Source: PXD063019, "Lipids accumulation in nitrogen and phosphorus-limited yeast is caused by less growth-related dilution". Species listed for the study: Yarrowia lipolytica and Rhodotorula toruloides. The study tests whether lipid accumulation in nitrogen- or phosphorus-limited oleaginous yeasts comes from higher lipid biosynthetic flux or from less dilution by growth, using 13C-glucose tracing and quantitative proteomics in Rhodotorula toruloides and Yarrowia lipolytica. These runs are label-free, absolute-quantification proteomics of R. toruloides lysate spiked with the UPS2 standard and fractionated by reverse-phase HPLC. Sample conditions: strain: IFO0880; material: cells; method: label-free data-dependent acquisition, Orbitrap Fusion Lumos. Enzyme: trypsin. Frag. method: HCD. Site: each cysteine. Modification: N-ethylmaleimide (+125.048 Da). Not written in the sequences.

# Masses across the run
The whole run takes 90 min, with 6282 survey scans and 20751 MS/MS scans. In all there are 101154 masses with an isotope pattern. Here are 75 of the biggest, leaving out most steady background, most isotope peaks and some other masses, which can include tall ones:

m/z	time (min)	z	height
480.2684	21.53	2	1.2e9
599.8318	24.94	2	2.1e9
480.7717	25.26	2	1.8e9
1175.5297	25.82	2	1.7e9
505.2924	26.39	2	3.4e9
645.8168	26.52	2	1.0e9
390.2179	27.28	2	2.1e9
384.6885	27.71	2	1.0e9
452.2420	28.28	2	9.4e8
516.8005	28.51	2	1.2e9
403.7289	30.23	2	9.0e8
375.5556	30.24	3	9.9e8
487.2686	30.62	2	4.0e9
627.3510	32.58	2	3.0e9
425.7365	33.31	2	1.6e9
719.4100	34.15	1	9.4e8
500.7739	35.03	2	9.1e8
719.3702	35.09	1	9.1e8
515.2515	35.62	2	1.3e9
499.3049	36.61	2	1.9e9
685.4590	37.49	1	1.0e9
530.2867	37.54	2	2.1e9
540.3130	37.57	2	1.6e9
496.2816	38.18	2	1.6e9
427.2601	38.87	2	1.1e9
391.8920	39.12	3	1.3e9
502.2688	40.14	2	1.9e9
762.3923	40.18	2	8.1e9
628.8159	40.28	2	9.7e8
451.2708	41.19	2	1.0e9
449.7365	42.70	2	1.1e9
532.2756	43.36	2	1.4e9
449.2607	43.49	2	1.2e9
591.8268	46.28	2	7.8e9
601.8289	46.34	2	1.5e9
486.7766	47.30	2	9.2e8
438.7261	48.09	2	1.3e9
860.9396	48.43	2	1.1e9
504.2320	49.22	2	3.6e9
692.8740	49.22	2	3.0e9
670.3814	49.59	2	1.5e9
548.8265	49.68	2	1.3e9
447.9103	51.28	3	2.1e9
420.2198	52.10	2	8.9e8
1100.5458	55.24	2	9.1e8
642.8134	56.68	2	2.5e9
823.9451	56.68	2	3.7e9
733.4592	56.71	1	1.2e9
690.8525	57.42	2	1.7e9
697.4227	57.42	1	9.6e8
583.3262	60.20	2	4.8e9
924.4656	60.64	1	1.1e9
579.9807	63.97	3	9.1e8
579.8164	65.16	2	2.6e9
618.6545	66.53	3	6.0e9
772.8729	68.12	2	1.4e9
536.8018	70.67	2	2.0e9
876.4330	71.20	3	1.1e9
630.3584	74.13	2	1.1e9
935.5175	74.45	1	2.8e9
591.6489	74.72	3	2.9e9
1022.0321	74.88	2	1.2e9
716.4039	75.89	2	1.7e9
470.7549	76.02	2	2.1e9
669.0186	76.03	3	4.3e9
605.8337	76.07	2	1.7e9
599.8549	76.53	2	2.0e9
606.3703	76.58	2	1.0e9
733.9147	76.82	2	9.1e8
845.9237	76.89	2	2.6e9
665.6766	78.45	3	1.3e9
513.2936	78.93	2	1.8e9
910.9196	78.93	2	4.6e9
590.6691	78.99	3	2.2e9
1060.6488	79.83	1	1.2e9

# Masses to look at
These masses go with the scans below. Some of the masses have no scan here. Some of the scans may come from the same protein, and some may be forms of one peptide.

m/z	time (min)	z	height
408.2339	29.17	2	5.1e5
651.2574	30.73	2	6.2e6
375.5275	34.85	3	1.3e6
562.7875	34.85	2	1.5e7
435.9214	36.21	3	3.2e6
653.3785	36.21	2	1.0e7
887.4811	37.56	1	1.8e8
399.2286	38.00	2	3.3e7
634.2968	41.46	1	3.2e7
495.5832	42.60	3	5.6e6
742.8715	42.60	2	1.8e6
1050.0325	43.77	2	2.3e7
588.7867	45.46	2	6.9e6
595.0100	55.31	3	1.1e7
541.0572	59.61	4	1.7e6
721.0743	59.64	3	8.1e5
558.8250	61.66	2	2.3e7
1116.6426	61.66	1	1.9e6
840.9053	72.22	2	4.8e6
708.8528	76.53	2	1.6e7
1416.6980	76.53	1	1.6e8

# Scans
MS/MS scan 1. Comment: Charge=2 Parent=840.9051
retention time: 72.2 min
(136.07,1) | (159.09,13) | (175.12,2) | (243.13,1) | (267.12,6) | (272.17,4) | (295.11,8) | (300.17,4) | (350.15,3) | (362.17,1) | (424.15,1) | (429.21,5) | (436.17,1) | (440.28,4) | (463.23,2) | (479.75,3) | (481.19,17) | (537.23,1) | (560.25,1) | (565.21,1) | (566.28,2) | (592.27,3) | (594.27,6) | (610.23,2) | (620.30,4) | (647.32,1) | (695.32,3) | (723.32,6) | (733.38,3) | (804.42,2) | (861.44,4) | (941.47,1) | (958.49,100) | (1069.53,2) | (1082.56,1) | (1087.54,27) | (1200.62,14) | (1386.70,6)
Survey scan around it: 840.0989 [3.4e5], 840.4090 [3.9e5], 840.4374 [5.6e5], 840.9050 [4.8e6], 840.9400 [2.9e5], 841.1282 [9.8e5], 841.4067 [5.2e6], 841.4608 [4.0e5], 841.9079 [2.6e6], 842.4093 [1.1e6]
Possible peptides:
#1 MYWLEPGALSQTER, confident, 99%
Protein: Putative ATP binding protein (AAT19DRAFT_8944, A0A2T0AIP2)
Marked peaks: 136.07: imm. Y; 159.09: imm. W; 175.12: y1; 243.13: internal LE; 267.12: a2; 272.17: internal WL-CO; 295.11: b2; 300.17: internal WL; 350.15: internal YW; 429.21: internal WLE; 463.23: internal YWL; 479.75: y9++; 481.19: b3; 566.28: a4; 592.27: internal YWLE; 594.27: b4; 620.30: y5; 695.32: a5; 723.32: b5; 733.38: y6; 804.42: y7; 861.44: y8; 941.47: y9-NH3; 958.49: y9; 1069.53: y10-H2O; 1087.54: y10; 1200.62: y11; 1386.70: y12

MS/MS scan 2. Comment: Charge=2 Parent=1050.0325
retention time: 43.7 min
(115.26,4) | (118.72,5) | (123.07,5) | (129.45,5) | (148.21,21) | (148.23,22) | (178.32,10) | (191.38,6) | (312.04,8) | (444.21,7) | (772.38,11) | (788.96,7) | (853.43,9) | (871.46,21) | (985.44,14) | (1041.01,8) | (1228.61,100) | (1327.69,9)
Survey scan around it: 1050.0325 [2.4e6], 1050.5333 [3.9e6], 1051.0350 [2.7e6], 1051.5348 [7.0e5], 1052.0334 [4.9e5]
Possible peptides:
#1 PSSTASLQVPGQSTATSGPTPK, tentative, 60%
Protein: Transmembrane protein (AAT19DRAFT_12535, A0A2T0AGI5), if the peptide is right
Marked peaks: 444.21: b5; 772.38: b8; 853.43: b9-H2O; 871.46: b9; 1228.61: y13; 1327.69: y14

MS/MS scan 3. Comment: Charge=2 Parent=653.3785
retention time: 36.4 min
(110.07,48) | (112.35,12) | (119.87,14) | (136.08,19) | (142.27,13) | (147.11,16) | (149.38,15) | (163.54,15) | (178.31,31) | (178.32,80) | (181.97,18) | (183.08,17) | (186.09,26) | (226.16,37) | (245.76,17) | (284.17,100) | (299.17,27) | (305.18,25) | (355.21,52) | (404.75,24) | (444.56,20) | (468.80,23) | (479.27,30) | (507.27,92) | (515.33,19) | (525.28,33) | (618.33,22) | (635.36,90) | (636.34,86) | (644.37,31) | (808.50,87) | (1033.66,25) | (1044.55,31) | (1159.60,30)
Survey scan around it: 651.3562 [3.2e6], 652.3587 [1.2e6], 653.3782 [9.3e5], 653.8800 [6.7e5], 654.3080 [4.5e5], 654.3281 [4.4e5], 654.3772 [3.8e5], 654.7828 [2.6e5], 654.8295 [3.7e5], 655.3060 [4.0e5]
Possible peptides:
#1 ANSPKPPVPLTGK, confident, 99%
Protein: Pseudouridine synthase (AAT19DRAFT_14436, A0A2T0ABM9)
Marked peaks: 147.11: y1; 186.09: b2; 305.18: y3; 404.75: y8++; 468.80: y9++; 515.33: y5; 644.37: precursor-H2O++; 808.50: y8; 1033.66: y10

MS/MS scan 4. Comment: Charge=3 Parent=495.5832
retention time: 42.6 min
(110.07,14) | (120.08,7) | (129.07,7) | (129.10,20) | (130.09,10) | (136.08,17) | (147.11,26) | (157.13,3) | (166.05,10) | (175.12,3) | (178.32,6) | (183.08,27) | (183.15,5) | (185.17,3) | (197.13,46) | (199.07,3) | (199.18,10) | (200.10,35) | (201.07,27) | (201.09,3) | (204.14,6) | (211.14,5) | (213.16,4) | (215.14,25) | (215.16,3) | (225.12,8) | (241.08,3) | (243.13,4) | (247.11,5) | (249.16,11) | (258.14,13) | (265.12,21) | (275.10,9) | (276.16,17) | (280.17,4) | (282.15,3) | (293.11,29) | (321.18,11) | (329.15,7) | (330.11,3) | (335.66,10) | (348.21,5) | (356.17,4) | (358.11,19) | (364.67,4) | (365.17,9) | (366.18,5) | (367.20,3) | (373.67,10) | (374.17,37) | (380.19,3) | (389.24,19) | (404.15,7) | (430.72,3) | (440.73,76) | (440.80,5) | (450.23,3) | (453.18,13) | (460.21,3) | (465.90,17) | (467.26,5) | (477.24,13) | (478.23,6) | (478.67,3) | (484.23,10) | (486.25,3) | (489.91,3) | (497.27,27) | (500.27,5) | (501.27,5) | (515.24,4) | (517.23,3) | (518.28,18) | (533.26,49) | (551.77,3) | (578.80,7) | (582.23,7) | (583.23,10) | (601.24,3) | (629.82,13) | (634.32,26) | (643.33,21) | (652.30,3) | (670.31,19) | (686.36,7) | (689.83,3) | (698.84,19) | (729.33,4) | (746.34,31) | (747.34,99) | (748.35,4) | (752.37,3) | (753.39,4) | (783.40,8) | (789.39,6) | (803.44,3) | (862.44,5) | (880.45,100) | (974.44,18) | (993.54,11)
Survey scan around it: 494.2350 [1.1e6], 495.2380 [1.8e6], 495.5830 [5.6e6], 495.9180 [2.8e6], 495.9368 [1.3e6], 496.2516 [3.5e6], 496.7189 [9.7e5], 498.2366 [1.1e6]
Possible peptides:
#1 AQEYLPLHPDSSK, confident, 99%
Protein: chitin synthase (FGENESH: predicted gene_6.57, A0A0K3CC35)
Marked peaks: 110.07: imm. H; 129.10: y1-H2O; 130.09: y1-NH3; 136.08: imm. Y; 147.11: y1; 183.08: b2-NH3; 183.15: internal LP-CO; 200.10: b2; 211.14: internal LP; 265.12: internal EY-CO; 275.10: internal EY-H2O; 293.11: internal EY; 321.18: y3; 329.15: b3; 335.66: y6++; 348.21: internal PLH; 440.73: y8++; 489.91: precursor-NH3+++; 497.27: y9++; 515.24: y5-H2O; 533.26: y5; 578.80: y10++; 634.32: y11-H2O++; 643.33: y11++; 652.30: y6-H2O; 670.31: y6; 698.84: y12-NH3++; 783.40: y7; 862.44: y8-H2O; 880.45: y8; 993.54: y9

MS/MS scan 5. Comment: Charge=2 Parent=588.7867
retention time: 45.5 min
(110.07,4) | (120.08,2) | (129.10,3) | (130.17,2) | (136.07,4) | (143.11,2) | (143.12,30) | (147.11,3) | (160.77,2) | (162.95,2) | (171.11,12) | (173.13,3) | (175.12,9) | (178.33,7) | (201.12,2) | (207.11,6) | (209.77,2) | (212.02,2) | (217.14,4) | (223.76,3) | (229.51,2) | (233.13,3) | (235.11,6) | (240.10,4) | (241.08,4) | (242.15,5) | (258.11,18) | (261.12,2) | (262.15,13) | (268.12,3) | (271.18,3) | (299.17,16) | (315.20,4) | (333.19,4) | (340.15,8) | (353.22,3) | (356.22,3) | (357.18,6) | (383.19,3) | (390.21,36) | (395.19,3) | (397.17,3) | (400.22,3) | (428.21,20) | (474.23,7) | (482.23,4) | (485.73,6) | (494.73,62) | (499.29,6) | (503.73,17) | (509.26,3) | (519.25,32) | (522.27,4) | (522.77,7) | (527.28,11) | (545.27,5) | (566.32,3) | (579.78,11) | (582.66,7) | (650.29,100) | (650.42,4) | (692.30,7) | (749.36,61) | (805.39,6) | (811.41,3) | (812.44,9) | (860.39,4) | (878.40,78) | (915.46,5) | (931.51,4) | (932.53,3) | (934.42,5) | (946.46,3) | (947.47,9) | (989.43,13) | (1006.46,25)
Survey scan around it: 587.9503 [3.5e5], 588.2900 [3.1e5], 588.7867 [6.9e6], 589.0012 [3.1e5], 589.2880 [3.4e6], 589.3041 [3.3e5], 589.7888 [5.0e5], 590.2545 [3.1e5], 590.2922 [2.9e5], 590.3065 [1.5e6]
Possible peptides:
#1 GLQEVMEGASR, confident, 99%
Protein: Pantoate--beta-alanine ligase (FGENESH: predicted gene_13.33, A0A0K3CNT1)
Marked peaks: 143.12: a2; 171.11: b2; 175.12: y1; 240.10: internal QE-H2O; 242.15: internal LQ; 258.11: internal QE; 262.15: y2; 271.18: a3; 299.17: b3; 333.19: y3; 357.18: internal QEV; 390.21: y4; 400.22: a4; 428.21: b4; 494.73: y9-H2O++; 499.29: a5; 503.73: y9++; 519.25: y5; 527.28: b5; 579.78: precursor-H2O++; 650.29: y6; 749.36: y7; 860.39: y8-H2O; 878.40: y8; 989.43: y9-NH3; 1006.46: y9

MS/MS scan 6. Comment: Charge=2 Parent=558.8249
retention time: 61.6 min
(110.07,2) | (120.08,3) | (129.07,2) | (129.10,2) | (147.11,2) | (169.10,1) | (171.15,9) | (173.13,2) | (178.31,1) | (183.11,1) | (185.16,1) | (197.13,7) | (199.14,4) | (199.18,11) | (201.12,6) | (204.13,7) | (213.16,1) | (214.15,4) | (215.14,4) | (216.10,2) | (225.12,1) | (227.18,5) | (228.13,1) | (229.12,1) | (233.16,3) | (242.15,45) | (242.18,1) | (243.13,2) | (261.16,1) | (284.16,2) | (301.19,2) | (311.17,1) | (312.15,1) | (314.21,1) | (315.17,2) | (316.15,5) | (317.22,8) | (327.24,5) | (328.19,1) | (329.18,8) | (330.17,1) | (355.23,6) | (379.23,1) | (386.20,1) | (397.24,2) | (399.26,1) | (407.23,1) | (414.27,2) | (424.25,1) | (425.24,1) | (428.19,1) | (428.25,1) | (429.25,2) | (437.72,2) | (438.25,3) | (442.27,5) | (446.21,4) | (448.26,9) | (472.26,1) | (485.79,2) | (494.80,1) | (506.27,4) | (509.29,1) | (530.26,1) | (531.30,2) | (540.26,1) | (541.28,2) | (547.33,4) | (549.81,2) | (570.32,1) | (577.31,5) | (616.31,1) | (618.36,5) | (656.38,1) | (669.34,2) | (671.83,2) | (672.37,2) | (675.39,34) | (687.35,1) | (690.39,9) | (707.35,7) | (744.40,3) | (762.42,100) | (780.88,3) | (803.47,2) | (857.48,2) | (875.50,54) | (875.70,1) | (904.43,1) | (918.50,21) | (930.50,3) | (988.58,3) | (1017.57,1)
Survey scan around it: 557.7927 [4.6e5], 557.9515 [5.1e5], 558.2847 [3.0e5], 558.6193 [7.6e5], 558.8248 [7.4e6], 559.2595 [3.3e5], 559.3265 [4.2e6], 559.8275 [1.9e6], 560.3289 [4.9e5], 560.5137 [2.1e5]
Possible peptides:
#1 GAIISGAVMLGK, confident, 99%
Protein: Pantoate--beta-alanine ligase (FGENESH: predicted gene_13.33, A0A0K3CNT1)
Marked peaks: 129.07: b2; 129.10: y1-H2O; 147.11: y1; 173.13: internal IS-CO; 183.11: internal IS-H2O; 199.18: internal II-CO; 201.12: internal IS; 204.13: y2; 214.15: a3; 216.10: internal SGA; 227.18: internal II; 228.13: internal GAV; 242.15: b3; 314.21: internal IIS; 315.17: internal SGAV; 317.22: y3; 327.24: a4; 329.18: internal ISGA; 355.23: b4; 414.27: a5; 424.25: b5-H2O; 429.25: y9-H2O++; 438.25: y9++; 442.27: b5; 448.26: y4; 485.79: y10-H2O++; 494.80: y10++; 547.33: y5; 549.81: precursor-H2O++; 570.32: b7; 618.36: y6; 675.39: y7; 744.40: y8-H2O; 762.42: y8; 857.48: y9-H2O; 875.50: y9; 988.58: y10

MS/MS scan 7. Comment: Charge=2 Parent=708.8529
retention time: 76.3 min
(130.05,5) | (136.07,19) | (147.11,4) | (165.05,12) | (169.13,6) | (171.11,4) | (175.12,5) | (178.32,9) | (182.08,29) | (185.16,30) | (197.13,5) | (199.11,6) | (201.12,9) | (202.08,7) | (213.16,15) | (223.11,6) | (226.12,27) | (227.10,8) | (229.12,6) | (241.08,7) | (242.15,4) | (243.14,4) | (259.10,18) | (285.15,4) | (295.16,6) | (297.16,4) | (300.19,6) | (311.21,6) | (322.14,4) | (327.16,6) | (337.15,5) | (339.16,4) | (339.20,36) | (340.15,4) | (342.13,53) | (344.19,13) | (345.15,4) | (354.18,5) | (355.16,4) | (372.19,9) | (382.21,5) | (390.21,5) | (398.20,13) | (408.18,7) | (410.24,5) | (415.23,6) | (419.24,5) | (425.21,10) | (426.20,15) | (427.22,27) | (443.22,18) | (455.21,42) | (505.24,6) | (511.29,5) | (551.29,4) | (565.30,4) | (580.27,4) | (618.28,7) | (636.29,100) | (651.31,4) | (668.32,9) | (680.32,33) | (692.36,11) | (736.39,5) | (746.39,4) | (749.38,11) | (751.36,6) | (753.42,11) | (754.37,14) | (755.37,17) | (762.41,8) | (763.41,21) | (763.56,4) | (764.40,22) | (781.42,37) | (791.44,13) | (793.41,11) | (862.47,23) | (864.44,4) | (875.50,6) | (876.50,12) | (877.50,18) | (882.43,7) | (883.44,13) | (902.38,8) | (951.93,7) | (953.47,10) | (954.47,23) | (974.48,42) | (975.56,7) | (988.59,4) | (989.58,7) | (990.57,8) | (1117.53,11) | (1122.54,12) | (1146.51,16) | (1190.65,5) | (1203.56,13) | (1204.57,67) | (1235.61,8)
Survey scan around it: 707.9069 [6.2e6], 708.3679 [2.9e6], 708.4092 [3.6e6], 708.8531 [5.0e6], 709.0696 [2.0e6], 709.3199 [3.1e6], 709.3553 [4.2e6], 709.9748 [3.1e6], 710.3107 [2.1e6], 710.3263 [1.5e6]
Possible peptides:
#1 SNGLAPQIPEDLY, confident, 99%
Protein: 40S ribosomal protein S13, variant (AAT19DRAFT_11141, A0A061BLG3)
Marked peaks: 136.07: imm. Y; 182.08: y1; 202.08: b2; 242.15: internal GLA; 259.10: b3; 295.16: y2; 297.16: internal APQ; 339.20: internal PQI; 342.13: internal PED; 344.19: a4; 354.18: b4-H2O; 355.16: b4-NH3; 372.19: b4; 415.23: a5; 425.21: b5-H2O; 426.20: b5-NH3; 443.22: b5; 455.21: internal IPED; 565.30: internal PQIPE; 618.28: y5-H2O; 636.29: y5; 651.31: b7-NH3; 680.32: internal PQIPED; 749.38: y6; 753.42: a8; 763.41: b8-H2O; 764.40: b8-NH3; 781.42: b8; 974.48: y8; 1122.54: b11; 1235.61: b12

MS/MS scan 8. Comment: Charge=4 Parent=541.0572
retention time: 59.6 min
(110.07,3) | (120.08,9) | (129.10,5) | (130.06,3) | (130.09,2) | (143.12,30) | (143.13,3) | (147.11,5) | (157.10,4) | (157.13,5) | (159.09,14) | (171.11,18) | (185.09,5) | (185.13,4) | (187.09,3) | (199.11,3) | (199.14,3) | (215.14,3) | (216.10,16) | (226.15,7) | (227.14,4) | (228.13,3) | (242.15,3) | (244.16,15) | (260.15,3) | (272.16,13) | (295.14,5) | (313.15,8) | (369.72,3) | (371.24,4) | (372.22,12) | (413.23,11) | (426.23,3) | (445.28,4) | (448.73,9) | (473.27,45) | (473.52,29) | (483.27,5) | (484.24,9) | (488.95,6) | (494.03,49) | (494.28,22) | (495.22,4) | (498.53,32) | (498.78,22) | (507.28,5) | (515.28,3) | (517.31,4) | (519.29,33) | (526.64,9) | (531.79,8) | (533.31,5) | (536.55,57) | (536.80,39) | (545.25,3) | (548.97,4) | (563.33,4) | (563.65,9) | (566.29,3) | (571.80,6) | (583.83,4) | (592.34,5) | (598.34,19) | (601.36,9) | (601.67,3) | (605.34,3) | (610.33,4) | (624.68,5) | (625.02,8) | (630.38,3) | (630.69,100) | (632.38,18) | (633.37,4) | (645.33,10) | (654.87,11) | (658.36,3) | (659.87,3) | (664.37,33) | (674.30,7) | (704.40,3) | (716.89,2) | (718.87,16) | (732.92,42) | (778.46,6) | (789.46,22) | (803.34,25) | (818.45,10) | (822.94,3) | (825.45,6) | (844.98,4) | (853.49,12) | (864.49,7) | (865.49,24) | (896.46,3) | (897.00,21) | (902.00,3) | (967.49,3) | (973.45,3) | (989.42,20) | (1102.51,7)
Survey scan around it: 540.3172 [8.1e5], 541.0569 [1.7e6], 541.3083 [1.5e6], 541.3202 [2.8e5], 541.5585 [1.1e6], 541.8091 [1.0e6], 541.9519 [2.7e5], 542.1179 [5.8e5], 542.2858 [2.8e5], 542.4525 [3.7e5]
Possible peptides:
#1 GLTPSQIGVVLRDSHGVAQVK, confident, 99%
Protein: 40S ribosomal protein S13, variant (AAT19DRAFT_11141, A0A061BLG3)
Marked peaks: 110.07: imm. H; 129.10: y1-H2O; 130.09: y1-NH3; 143.12: a2; 147.11: y1; 157.10: internal GV; 171.11: b2; 185.09: internal PS; 199.11: internal TP; 199.14: internal VV; 215.14: internal LT; 216.10: internal SQ; 228.13: internal QV; 242.15: internal QI; 244.16: a3; 272.16: b3; 295.14: internal PSQ-H2O; 313.15: internal PSQ; 369.72: y7++; 413.23: y8++; 426.23: internal PSQI; 445.28: y4; 473.27: y18++++; 473.52: y18++++ 13C; 488.95: y14+++; 498.53: y19++++; 498.78: y19++++ 13C; 526.64: y15+++; 536.55: precursor-H2O++++; 536.80: precursor-NH3++++; 566.29: b6-H2O; 598.34: y17+++; 601.36: y6; 605.34: y11++; 630.69: y18+++; 654.87: y12++; 659.87: b13-H2O++; 664.37: y19+++; 704.40: y13++; 732.92: y14++; 789.46: y15++; 825.45: y8; 844.98: y16-NH3++; 897.00: y17++
Another precursor seems to contribute: KGETEEEWLFGAPK, charge 3, m/z 540.93; its peaks: 372.22: y4; 519.29: y5; 545.25: b5; 632.38: y6; 674.30: b6; 803.34: b7; 989.42: b8; 1102.51: b9

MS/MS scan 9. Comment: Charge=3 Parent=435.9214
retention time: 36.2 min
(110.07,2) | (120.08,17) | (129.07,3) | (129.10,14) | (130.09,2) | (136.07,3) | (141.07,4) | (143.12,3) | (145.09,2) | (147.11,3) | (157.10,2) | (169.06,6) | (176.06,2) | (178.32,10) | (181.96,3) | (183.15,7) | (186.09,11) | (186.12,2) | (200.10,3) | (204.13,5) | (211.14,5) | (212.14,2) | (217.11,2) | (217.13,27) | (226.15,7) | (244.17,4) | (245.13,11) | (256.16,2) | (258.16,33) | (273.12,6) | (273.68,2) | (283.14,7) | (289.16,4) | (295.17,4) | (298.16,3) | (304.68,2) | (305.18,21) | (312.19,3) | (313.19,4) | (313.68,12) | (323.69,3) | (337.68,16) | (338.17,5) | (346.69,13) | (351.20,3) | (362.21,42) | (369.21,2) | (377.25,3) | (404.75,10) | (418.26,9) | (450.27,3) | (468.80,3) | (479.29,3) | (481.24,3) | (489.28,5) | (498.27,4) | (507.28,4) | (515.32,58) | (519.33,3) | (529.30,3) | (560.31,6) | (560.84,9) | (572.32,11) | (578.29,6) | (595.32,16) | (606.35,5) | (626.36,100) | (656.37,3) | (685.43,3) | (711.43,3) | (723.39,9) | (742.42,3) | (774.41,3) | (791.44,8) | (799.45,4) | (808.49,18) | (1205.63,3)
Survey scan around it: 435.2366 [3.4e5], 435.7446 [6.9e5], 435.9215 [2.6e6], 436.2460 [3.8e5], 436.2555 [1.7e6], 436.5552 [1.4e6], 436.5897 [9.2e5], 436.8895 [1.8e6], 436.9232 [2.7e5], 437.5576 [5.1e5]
The same neutral mass as scan 3, at another charge and at about the same time. Shared peaks include scan 3's b2, y1, y3, y5, y8, y8++ and y9++.
Possible peptides:
#1 ANSPKPPVPLTGK, confident, 99%
Protein: Pseudouridine synthase (AAT19DRAFT_14436, A0A2T0ABM9)
Marked peaks: 129.10: y1-H2O; 130.09: y1-NH3; 147.11: y1; 169.06: b2-NH3; 183.15: internal PL-CO; 186.09: b2; 186.12: y2-H2O; 204.13: y2; 211.14: internal PL; 226.15: internal PK; 245.13: a3; 258.16: y5++; 273.12: b3; 289.16: b6-H2O++; 295.17: internal SPK-H2O; 298.16: b6++; 305.18: y3; 312.19: internal PLT; 313.19: internal SPK; 337.68: b7-H2O++; 338.17: b7-NH3++; 346.69: b7++; 369.21: internal PLTG; 404.75: y8++; 418.26: y4; 468.80: y9++; 481.24: b5-NH3; 498.27: b5; 515.32: y5; 519.33: internal PKPPV; 560.84: y11++; 578.29: b6-NH3; 595.32: b6; 711.43: y7; 774.41: b8-NH3; 791.44: b8; 808.49: y8

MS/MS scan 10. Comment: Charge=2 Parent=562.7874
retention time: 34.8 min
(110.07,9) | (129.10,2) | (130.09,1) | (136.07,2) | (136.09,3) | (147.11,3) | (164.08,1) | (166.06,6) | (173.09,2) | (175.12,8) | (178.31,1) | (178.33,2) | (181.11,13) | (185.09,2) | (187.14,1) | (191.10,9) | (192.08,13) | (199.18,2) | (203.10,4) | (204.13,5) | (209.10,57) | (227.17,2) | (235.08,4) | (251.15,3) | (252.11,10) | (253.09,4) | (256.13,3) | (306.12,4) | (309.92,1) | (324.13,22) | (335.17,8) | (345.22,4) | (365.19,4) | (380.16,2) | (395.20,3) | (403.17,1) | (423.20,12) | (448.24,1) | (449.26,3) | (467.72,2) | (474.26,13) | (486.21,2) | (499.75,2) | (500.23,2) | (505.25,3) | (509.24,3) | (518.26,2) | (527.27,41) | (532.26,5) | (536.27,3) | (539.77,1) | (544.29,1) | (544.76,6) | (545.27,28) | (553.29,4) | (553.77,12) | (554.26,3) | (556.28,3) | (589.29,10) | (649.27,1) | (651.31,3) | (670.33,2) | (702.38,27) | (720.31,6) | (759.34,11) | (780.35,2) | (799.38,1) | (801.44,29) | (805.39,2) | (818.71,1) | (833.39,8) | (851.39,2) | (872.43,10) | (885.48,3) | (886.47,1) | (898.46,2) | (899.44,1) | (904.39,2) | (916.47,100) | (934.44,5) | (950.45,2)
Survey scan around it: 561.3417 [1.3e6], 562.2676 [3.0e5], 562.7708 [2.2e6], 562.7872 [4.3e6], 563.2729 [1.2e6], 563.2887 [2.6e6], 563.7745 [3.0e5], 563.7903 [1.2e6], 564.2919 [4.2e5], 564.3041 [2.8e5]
Possible peptides:
#1 AHDVLDEAVR, confident, 99%
Protein: Transmembrane protein (AAT19DRAFT_12535, A0A2T0AGI5)
Marked peaks: 110.07: imm. H; 175.12: y1; 181.11: a2; 209.10: b2; 253.09: internal HD; 306.12: b3-H2O; 324.13: b3; 345.22: y3; 395.20: a4; 423.20: b4; 474.26: y4; 518.26: y9-H2O++; 527.27: y9++; 589.29: y5; 651.31: b6; 702.38: y6; 780.35: b7; 801.44: y7; 851.39: b8; 898.46: y8-H2O; 899.44: y8-NH3; 916.47: y8; 950.45: b9

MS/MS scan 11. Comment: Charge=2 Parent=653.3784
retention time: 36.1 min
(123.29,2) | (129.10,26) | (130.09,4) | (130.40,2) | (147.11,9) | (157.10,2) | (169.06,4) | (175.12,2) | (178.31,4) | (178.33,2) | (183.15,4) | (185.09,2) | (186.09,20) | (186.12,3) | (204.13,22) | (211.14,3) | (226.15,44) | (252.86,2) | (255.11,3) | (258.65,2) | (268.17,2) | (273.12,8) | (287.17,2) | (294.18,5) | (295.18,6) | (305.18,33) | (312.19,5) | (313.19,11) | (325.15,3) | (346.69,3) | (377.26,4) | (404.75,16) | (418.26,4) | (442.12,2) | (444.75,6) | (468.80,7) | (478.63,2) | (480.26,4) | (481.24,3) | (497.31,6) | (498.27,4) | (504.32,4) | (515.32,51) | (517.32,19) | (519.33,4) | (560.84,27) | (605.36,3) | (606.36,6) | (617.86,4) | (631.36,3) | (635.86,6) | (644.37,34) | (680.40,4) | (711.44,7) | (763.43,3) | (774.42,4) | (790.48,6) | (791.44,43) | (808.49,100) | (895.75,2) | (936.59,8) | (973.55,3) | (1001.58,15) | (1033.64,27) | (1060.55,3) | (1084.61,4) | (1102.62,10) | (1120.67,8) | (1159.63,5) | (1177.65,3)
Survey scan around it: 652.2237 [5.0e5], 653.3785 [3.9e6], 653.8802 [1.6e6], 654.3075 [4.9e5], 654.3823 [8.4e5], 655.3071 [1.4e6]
The same neutral mass as scan 9, at another charge and at about the same time. Shared peaks include that scan's y3, y4, y5, y7, y8, y8++, y9++ and y11++.
Possible peptides:
#1 ANSPKPPVPLTGK, confident, 99%
Protein: Pseudouridine synthase (AAT19DRAFT_14436, A0A2T0ABM9)
Marked peaks: 129.10: y1-H2O; 130.09: y1-NH3; 147.11: y1; 157.10: internal SP-CO; 169.06: b2-NH3; 183.15: internal PL-CO; 185.09: internal SP; 186.09: b2; 186.12: y2-H2O; 204.13: y2; 211.14: internal PL; 226.15: internal PK; 255.11: b3-H2O; 273.12: b3; 287.17: y3-H2O; 294.18: internal PPV; 295.18: internal SPK-H2O; 305.18: y3; 312.19: internal PLT; 313.19: internal SPK; 346.69: b7++; 404.75: y8++; 418.26: y4; 444.75: b9++; 468.80: y9++; 480.26: b5-H2O; 481.24: b5-NH3; 497.31: y5-H2O; 498.27: b5; 504.32: internal PPVPL; 515.32: y5; 517.32: y10++; 519.33: internal PKPPV; 560.84: y11++; 605.36: internal PPVPLT; 617.86: y12++; 644.37: precursor-H2O++; 711.44: y7; 774.42: b8-NH3; 790.48: y8-H2O; 791.44: b8; 808.49: y8; 936.59: y9; 1001.58: b10; 1033.64: y10; 1084.61: b11-H2O; 1102.62: b11; 1120.67: y11; 1159.63: b12

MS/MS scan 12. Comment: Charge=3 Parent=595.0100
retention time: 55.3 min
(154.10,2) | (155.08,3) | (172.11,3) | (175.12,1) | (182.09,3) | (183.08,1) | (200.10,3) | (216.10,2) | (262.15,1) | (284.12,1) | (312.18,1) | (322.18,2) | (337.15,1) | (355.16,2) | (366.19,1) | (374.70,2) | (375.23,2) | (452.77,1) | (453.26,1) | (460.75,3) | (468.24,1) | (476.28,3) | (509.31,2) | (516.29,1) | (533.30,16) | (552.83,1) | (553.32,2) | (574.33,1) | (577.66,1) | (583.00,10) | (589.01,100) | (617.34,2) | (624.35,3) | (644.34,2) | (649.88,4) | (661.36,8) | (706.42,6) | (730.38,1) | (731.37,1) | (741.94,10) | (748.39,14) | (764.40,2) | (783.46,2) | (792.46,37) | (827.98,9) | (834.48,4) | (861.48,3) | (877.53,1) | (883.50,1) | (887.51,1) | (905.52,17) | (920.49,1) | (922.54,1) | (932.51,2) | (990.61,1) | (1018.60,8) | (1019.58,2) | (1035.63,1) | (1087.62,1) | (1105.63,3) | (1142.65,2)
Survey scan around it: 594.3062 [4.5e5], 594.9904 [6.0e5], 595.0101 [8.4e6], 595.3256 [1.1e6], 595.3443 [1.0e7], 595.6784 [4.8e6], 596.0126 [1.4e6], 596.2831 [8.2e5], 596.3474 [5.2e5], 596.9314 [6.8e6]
Possible peptides:
#1 QATALRPLALSQGTLSR, confident, 99%
Protein: Exosome complex component RRP46 (Rt10032_c12g4885, A0A511KKF9)
Marked peaks: 172.11: a2; 175.12: y1; 182.09: b2-H2O; 183.08: b2-NH3; 200.10: b2; 216.10: internal SQ; 262.15: y2; 284.12: b3-NH3; 312.18: b6-H2O++; 322.18: y6-H2O++; 355.16: b4-NH3; 366.19: y7-NH3++; 374.70: y7++; 375.23: y3; 452.77: b9-H2O++; 453.26: b9-NH3++; 468.24: b5-NH3; 476.28: y4; 509.31: b10-H2O++; 533.30: y5; 552.83: b11-H2O++; 553.32: b11-NH3++; 589.01: precursor-H2O+++; 624.35: b6-NH3; 644.34: y6-NH3; 649.88: y12++; 661.36: y6; 706.42: y13++; 730.38: y7-H2O; 731.37: y7-NH3; 741.94: y14++; 748.39: y7; 783.46: y15-H2O++; 792.46: y15++; 827.98: y16++; 834.48: b8-NH3; 861.48: y8; 905.52: b9-NH3; 922.54: b9; 932.51: y9; 1018.60: b10-NH3; 1035.63: b10; 1105.63: b11-NH3; 1142.65: y11

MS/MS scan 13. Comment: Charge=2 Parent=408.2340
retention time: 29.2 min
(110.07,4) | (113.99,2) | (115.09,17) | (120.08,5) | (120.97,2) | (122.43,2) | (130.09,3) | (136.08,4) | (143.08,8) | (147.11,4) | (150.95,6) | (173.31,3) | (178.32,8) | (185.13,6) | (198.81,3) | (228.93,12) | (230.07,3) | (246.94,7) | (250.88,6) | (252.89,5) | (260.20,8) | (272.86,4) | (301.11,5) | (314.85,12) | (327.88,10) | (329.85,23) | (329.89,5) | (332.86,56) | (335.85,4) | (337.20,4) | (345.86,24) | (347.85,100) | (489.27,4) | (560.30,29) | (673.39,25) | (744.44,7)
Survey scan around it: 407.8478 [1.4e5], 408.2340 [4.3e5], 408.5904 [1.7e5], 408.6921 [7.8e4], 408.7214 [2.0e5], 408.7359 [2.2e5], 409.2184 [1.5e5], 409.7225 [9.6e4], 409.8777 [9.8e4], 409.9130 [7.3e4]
Possible peptides:
#1 AALANDLK, fairly confident, 90%
Protein: PH domain-containing protein (AAT19DRAFT_10204, A0A2T0A013)
Marked peaks: 115.09: a2; 130.09: y1-NH3; 143.08: b2; 147.11: y1; 260.20: y2; 301.11: internal AND; 337.20: y6++; 489.27: y4; 560.30: y5; 673.39: y6; 744.44: y7

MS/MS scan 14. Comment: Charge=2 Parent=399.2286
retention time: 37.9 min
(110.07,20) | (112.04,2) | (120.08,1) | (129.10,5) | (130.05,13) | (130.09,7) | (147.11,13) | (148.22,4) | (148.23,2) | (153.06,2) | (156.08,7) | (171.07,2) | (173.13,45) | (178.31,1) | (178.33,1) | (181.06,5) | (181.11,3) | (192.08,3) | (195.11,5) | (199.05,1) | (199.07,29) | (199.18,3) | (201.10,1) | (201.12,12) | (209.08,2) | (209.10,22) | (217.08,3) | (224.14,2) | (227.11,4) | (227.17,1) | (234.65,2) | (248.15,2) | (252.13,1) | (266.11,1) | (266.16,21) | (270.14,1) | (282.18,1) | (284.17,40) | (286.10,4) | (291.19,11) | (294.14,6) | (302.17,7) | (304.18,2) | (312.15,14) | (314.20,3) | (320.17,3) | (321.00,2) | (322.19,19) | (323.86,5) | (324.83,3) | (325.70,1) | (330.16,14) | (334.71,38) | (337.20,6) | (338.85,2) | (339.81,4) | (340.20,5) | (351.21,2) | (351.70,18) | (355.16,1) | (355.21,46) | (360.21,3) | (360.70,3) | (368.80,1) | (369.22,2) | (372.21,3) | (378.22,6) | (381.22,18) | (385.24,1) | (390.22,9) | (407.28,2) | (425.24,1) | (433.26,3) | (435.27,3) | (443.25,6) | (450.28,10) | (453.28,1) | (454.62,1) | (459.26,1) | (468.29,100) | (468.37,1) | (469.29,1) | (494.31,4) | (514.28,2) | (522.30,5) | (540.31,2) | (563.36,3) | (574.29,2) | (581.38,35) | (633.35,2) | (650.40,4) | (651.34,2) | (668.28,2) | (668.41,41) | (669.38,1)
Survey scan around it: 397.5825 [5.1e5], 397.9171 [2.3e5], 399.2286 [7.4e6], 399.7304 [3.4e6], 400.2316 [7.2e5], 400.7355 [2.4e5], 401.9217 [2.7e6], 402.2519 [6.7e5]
Possible peptides:
#1 [Acetyl]-SSLLAHK, confident, 99%
Protein: PH domain-containing protein (AAT19DRAFT_10204, A0A2T0A013)
Marked peaks: 110.07: imm. H; 129.10: y1-H2O; 130.05: b1; 130.09: y1-NH3; 147.11: y1; 173.13: internal SL-CO; 181.11: internal AH-CO; 199.07: b2-H2O; 199.18: internal LL-CO; 201.12: internal SL; 209.10: internal AH; 217.08: b2; 227.17: internal LL; 234.65: y4++; 284.17: y2; 291.19: y5++; 302.17: a3; 312.15: b3-H2O; 314.20: internal SLL; 322.19: internal LAH; 325.70: y6-H2O++; 330.16: b3; 334.71: y6++; 337.20: y3-H2O; 355.21: y3; 385.24: internal SLLA; 390.22: precursor-H2O++; 425.24: b4-H2O; 435.27: internal LLAH; 443.25: b4; 450.28: y4-H2O; 468.29: y4; 514.28: b5; 581.38: y5; 650.40: y6-H2O; 651.34: b6; 668.41: y6

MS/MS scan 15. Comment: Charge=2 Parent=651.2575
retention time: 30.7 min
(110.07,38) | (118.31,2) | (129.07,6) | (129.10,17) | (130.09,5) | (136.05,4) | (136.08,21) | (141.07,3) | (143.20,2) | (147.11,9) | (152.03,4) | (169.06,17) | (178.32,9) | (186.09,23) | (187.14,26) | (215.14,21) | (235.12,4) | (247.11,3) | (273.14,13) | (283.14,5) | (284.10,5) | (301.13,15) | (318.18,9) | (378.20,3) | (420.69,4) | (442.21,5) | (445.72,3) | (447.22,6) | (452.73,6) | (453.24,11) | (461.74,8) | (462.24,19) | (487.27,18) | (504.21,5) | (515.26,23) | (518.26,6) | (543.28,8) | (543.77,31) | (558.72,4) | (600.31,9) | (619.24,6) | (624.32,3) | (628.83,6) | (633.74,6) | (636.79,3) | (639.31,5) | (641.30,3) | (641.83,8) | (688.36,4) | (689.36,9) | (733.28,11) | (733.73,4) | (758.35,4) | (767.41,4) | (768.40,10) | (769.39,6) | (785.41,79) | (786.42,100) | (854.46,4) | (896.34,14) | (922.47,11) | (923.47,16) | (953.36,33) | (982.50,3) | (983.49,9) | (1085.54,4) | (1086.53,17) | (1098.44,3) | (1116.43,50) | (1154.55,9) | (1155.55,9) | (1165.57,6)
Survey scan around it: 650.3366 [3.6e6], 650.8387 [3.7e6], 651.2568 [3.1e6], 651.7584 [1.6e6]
Possible peptides:
#1 GQYGYNDCEK, confident, 99%
Protein: Carbohydrate-binding module family 13 protein (FGENESH: predicted gene_9.54, A0A0K3CJL6)
Marked peaks: 129.10: y1-H2O; 130.09: y1-NH3; 136.08: imm. Y; 147.11: y1; 169.06: b2-NH3; 186.09: b2; 504.21: y3; 558.72: y8++; 619.24: y4; 733.28: y5; 896.34: y6; 953.36: y7; 1098.44: y8-H2O; 1116.43: y8
Another precursor seems to contribute: TLYHPGLAEGNK, charge 2, m/z 650.34; its peaks: 215.14: b2; 318.18: y3; 447.22: y4; 515.26: b4; 518.26: y5; 785.41: y8; 922.47: y9; 982.50: b9; 1085.54: y10

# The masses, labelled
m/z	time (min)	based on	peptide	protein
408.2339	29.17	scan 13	AALANDLK	PH domain-containing protein (A0A2T0A013)
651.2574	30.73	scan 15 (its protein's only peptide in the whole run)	GQYGYNDCEK	Carbohydrate-binding module family 13 protein (A0A0K3CJL6) (rests on one peptide)
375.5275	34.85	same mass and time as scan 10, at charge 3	AHDVLDEAVR	Transmembrane protein (A0A2T0AGI5)
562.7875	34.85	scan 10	AHDVLDEAVR	Transmembrane protein (A0A2T0AGI5)
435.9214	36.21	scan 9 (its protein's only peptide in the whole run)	ANSPKPPVPLTGK	Pseudouridine synthase (A0A2T0ABM9) (rests on one peptide)
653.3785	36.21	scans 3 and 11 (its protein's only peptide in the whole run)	ANSPKPPVPLTGK	Pseudouridine synthase (A0A2T0ABM9) (rests on one peptide)
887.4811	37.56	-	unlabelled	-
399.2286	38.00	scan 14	[Acetyl]-SSLLAHK	PH domain-containing protein (A0A2T0A013)
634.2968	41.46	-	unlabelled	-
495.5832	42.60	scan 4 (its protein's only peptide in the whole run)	AQEYLPLHPDSSK	chitin synthase (A0A0K3CC35) (rests on one peptide)
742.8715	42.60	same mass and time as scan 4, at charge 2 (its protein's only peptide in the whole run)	AQEYLPLHPDSSK	chitin synthase (A0A0K3CC35) (rests on one peptide)
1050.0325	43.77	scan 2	PSSTASLQVPGQSTATSGPTPK (uncertain)	Transmembrane protein (A0A2T0AGI5), if the peptide is right
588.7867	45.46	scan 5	GLQEVMEGASR	Pantoate--beta-alanine ligase (A0A0K3CNT1)
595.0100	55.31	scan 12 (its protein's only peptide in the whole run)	QATALRPLALSQGTLSR	Exosome complex component RRP46 (A0A511KKF9) (rests on one peptide)
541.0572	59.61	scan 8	GLTPSQIGVVLRDSHGVAQVK	40S ribosomal protein S13, variant (A0A061BLG3)
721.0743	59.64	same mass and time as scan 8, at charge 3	GLTPSQIGVVLRDSHGVAQVK	40S ribosomal protein S13, variant (A0A061BLG3)
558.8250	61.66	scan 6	GAIISGAVMLGK	Pantoate--beta-alanine ligase (A0A0K3CNT1)
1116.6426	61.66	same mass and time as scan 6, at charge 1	GAIISGAVMLGK	Pantoate--beta-alanine ligase (A0A0K3CNT1)
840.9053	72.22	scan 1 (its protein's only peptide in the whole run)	MYWLEPGALSQTER	Putative ATP binding protein (A0A2T0AIP2) (rests on one peptide)
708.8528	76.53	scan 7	SNGLAPQIPEDLY	40S ribosomal protein S13, variant (A0A061BLG3)
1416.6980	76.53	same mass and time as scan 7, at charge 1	SNGLAPQIPEDLY	40S ribosomal protein S13, variant (A0A061BLG3)

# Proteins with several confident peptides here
- Scans 5 and 6: 2 peptides of Pantoate--beta-alanine ligase (FGENESH: predicted gene_13.33, A0A0K3CNT1). These scans cover residues 136-146 and 308-319 of its 335 residues.
- Scans 7 and 8: 2 peptides of 40S ribosomal protein S13, variant (AAT19DRAFT_11141, A0A061BLG3). These scans cover residues 44-64 and 77-89 of its 151 residues.
- Scans 13 and 14: 2 peptides of PH domain-containing protein (AAT19DRAFT_10204, A0A2T0A013). These scans cover residues 2-8 and 566-573 of its 627 residues.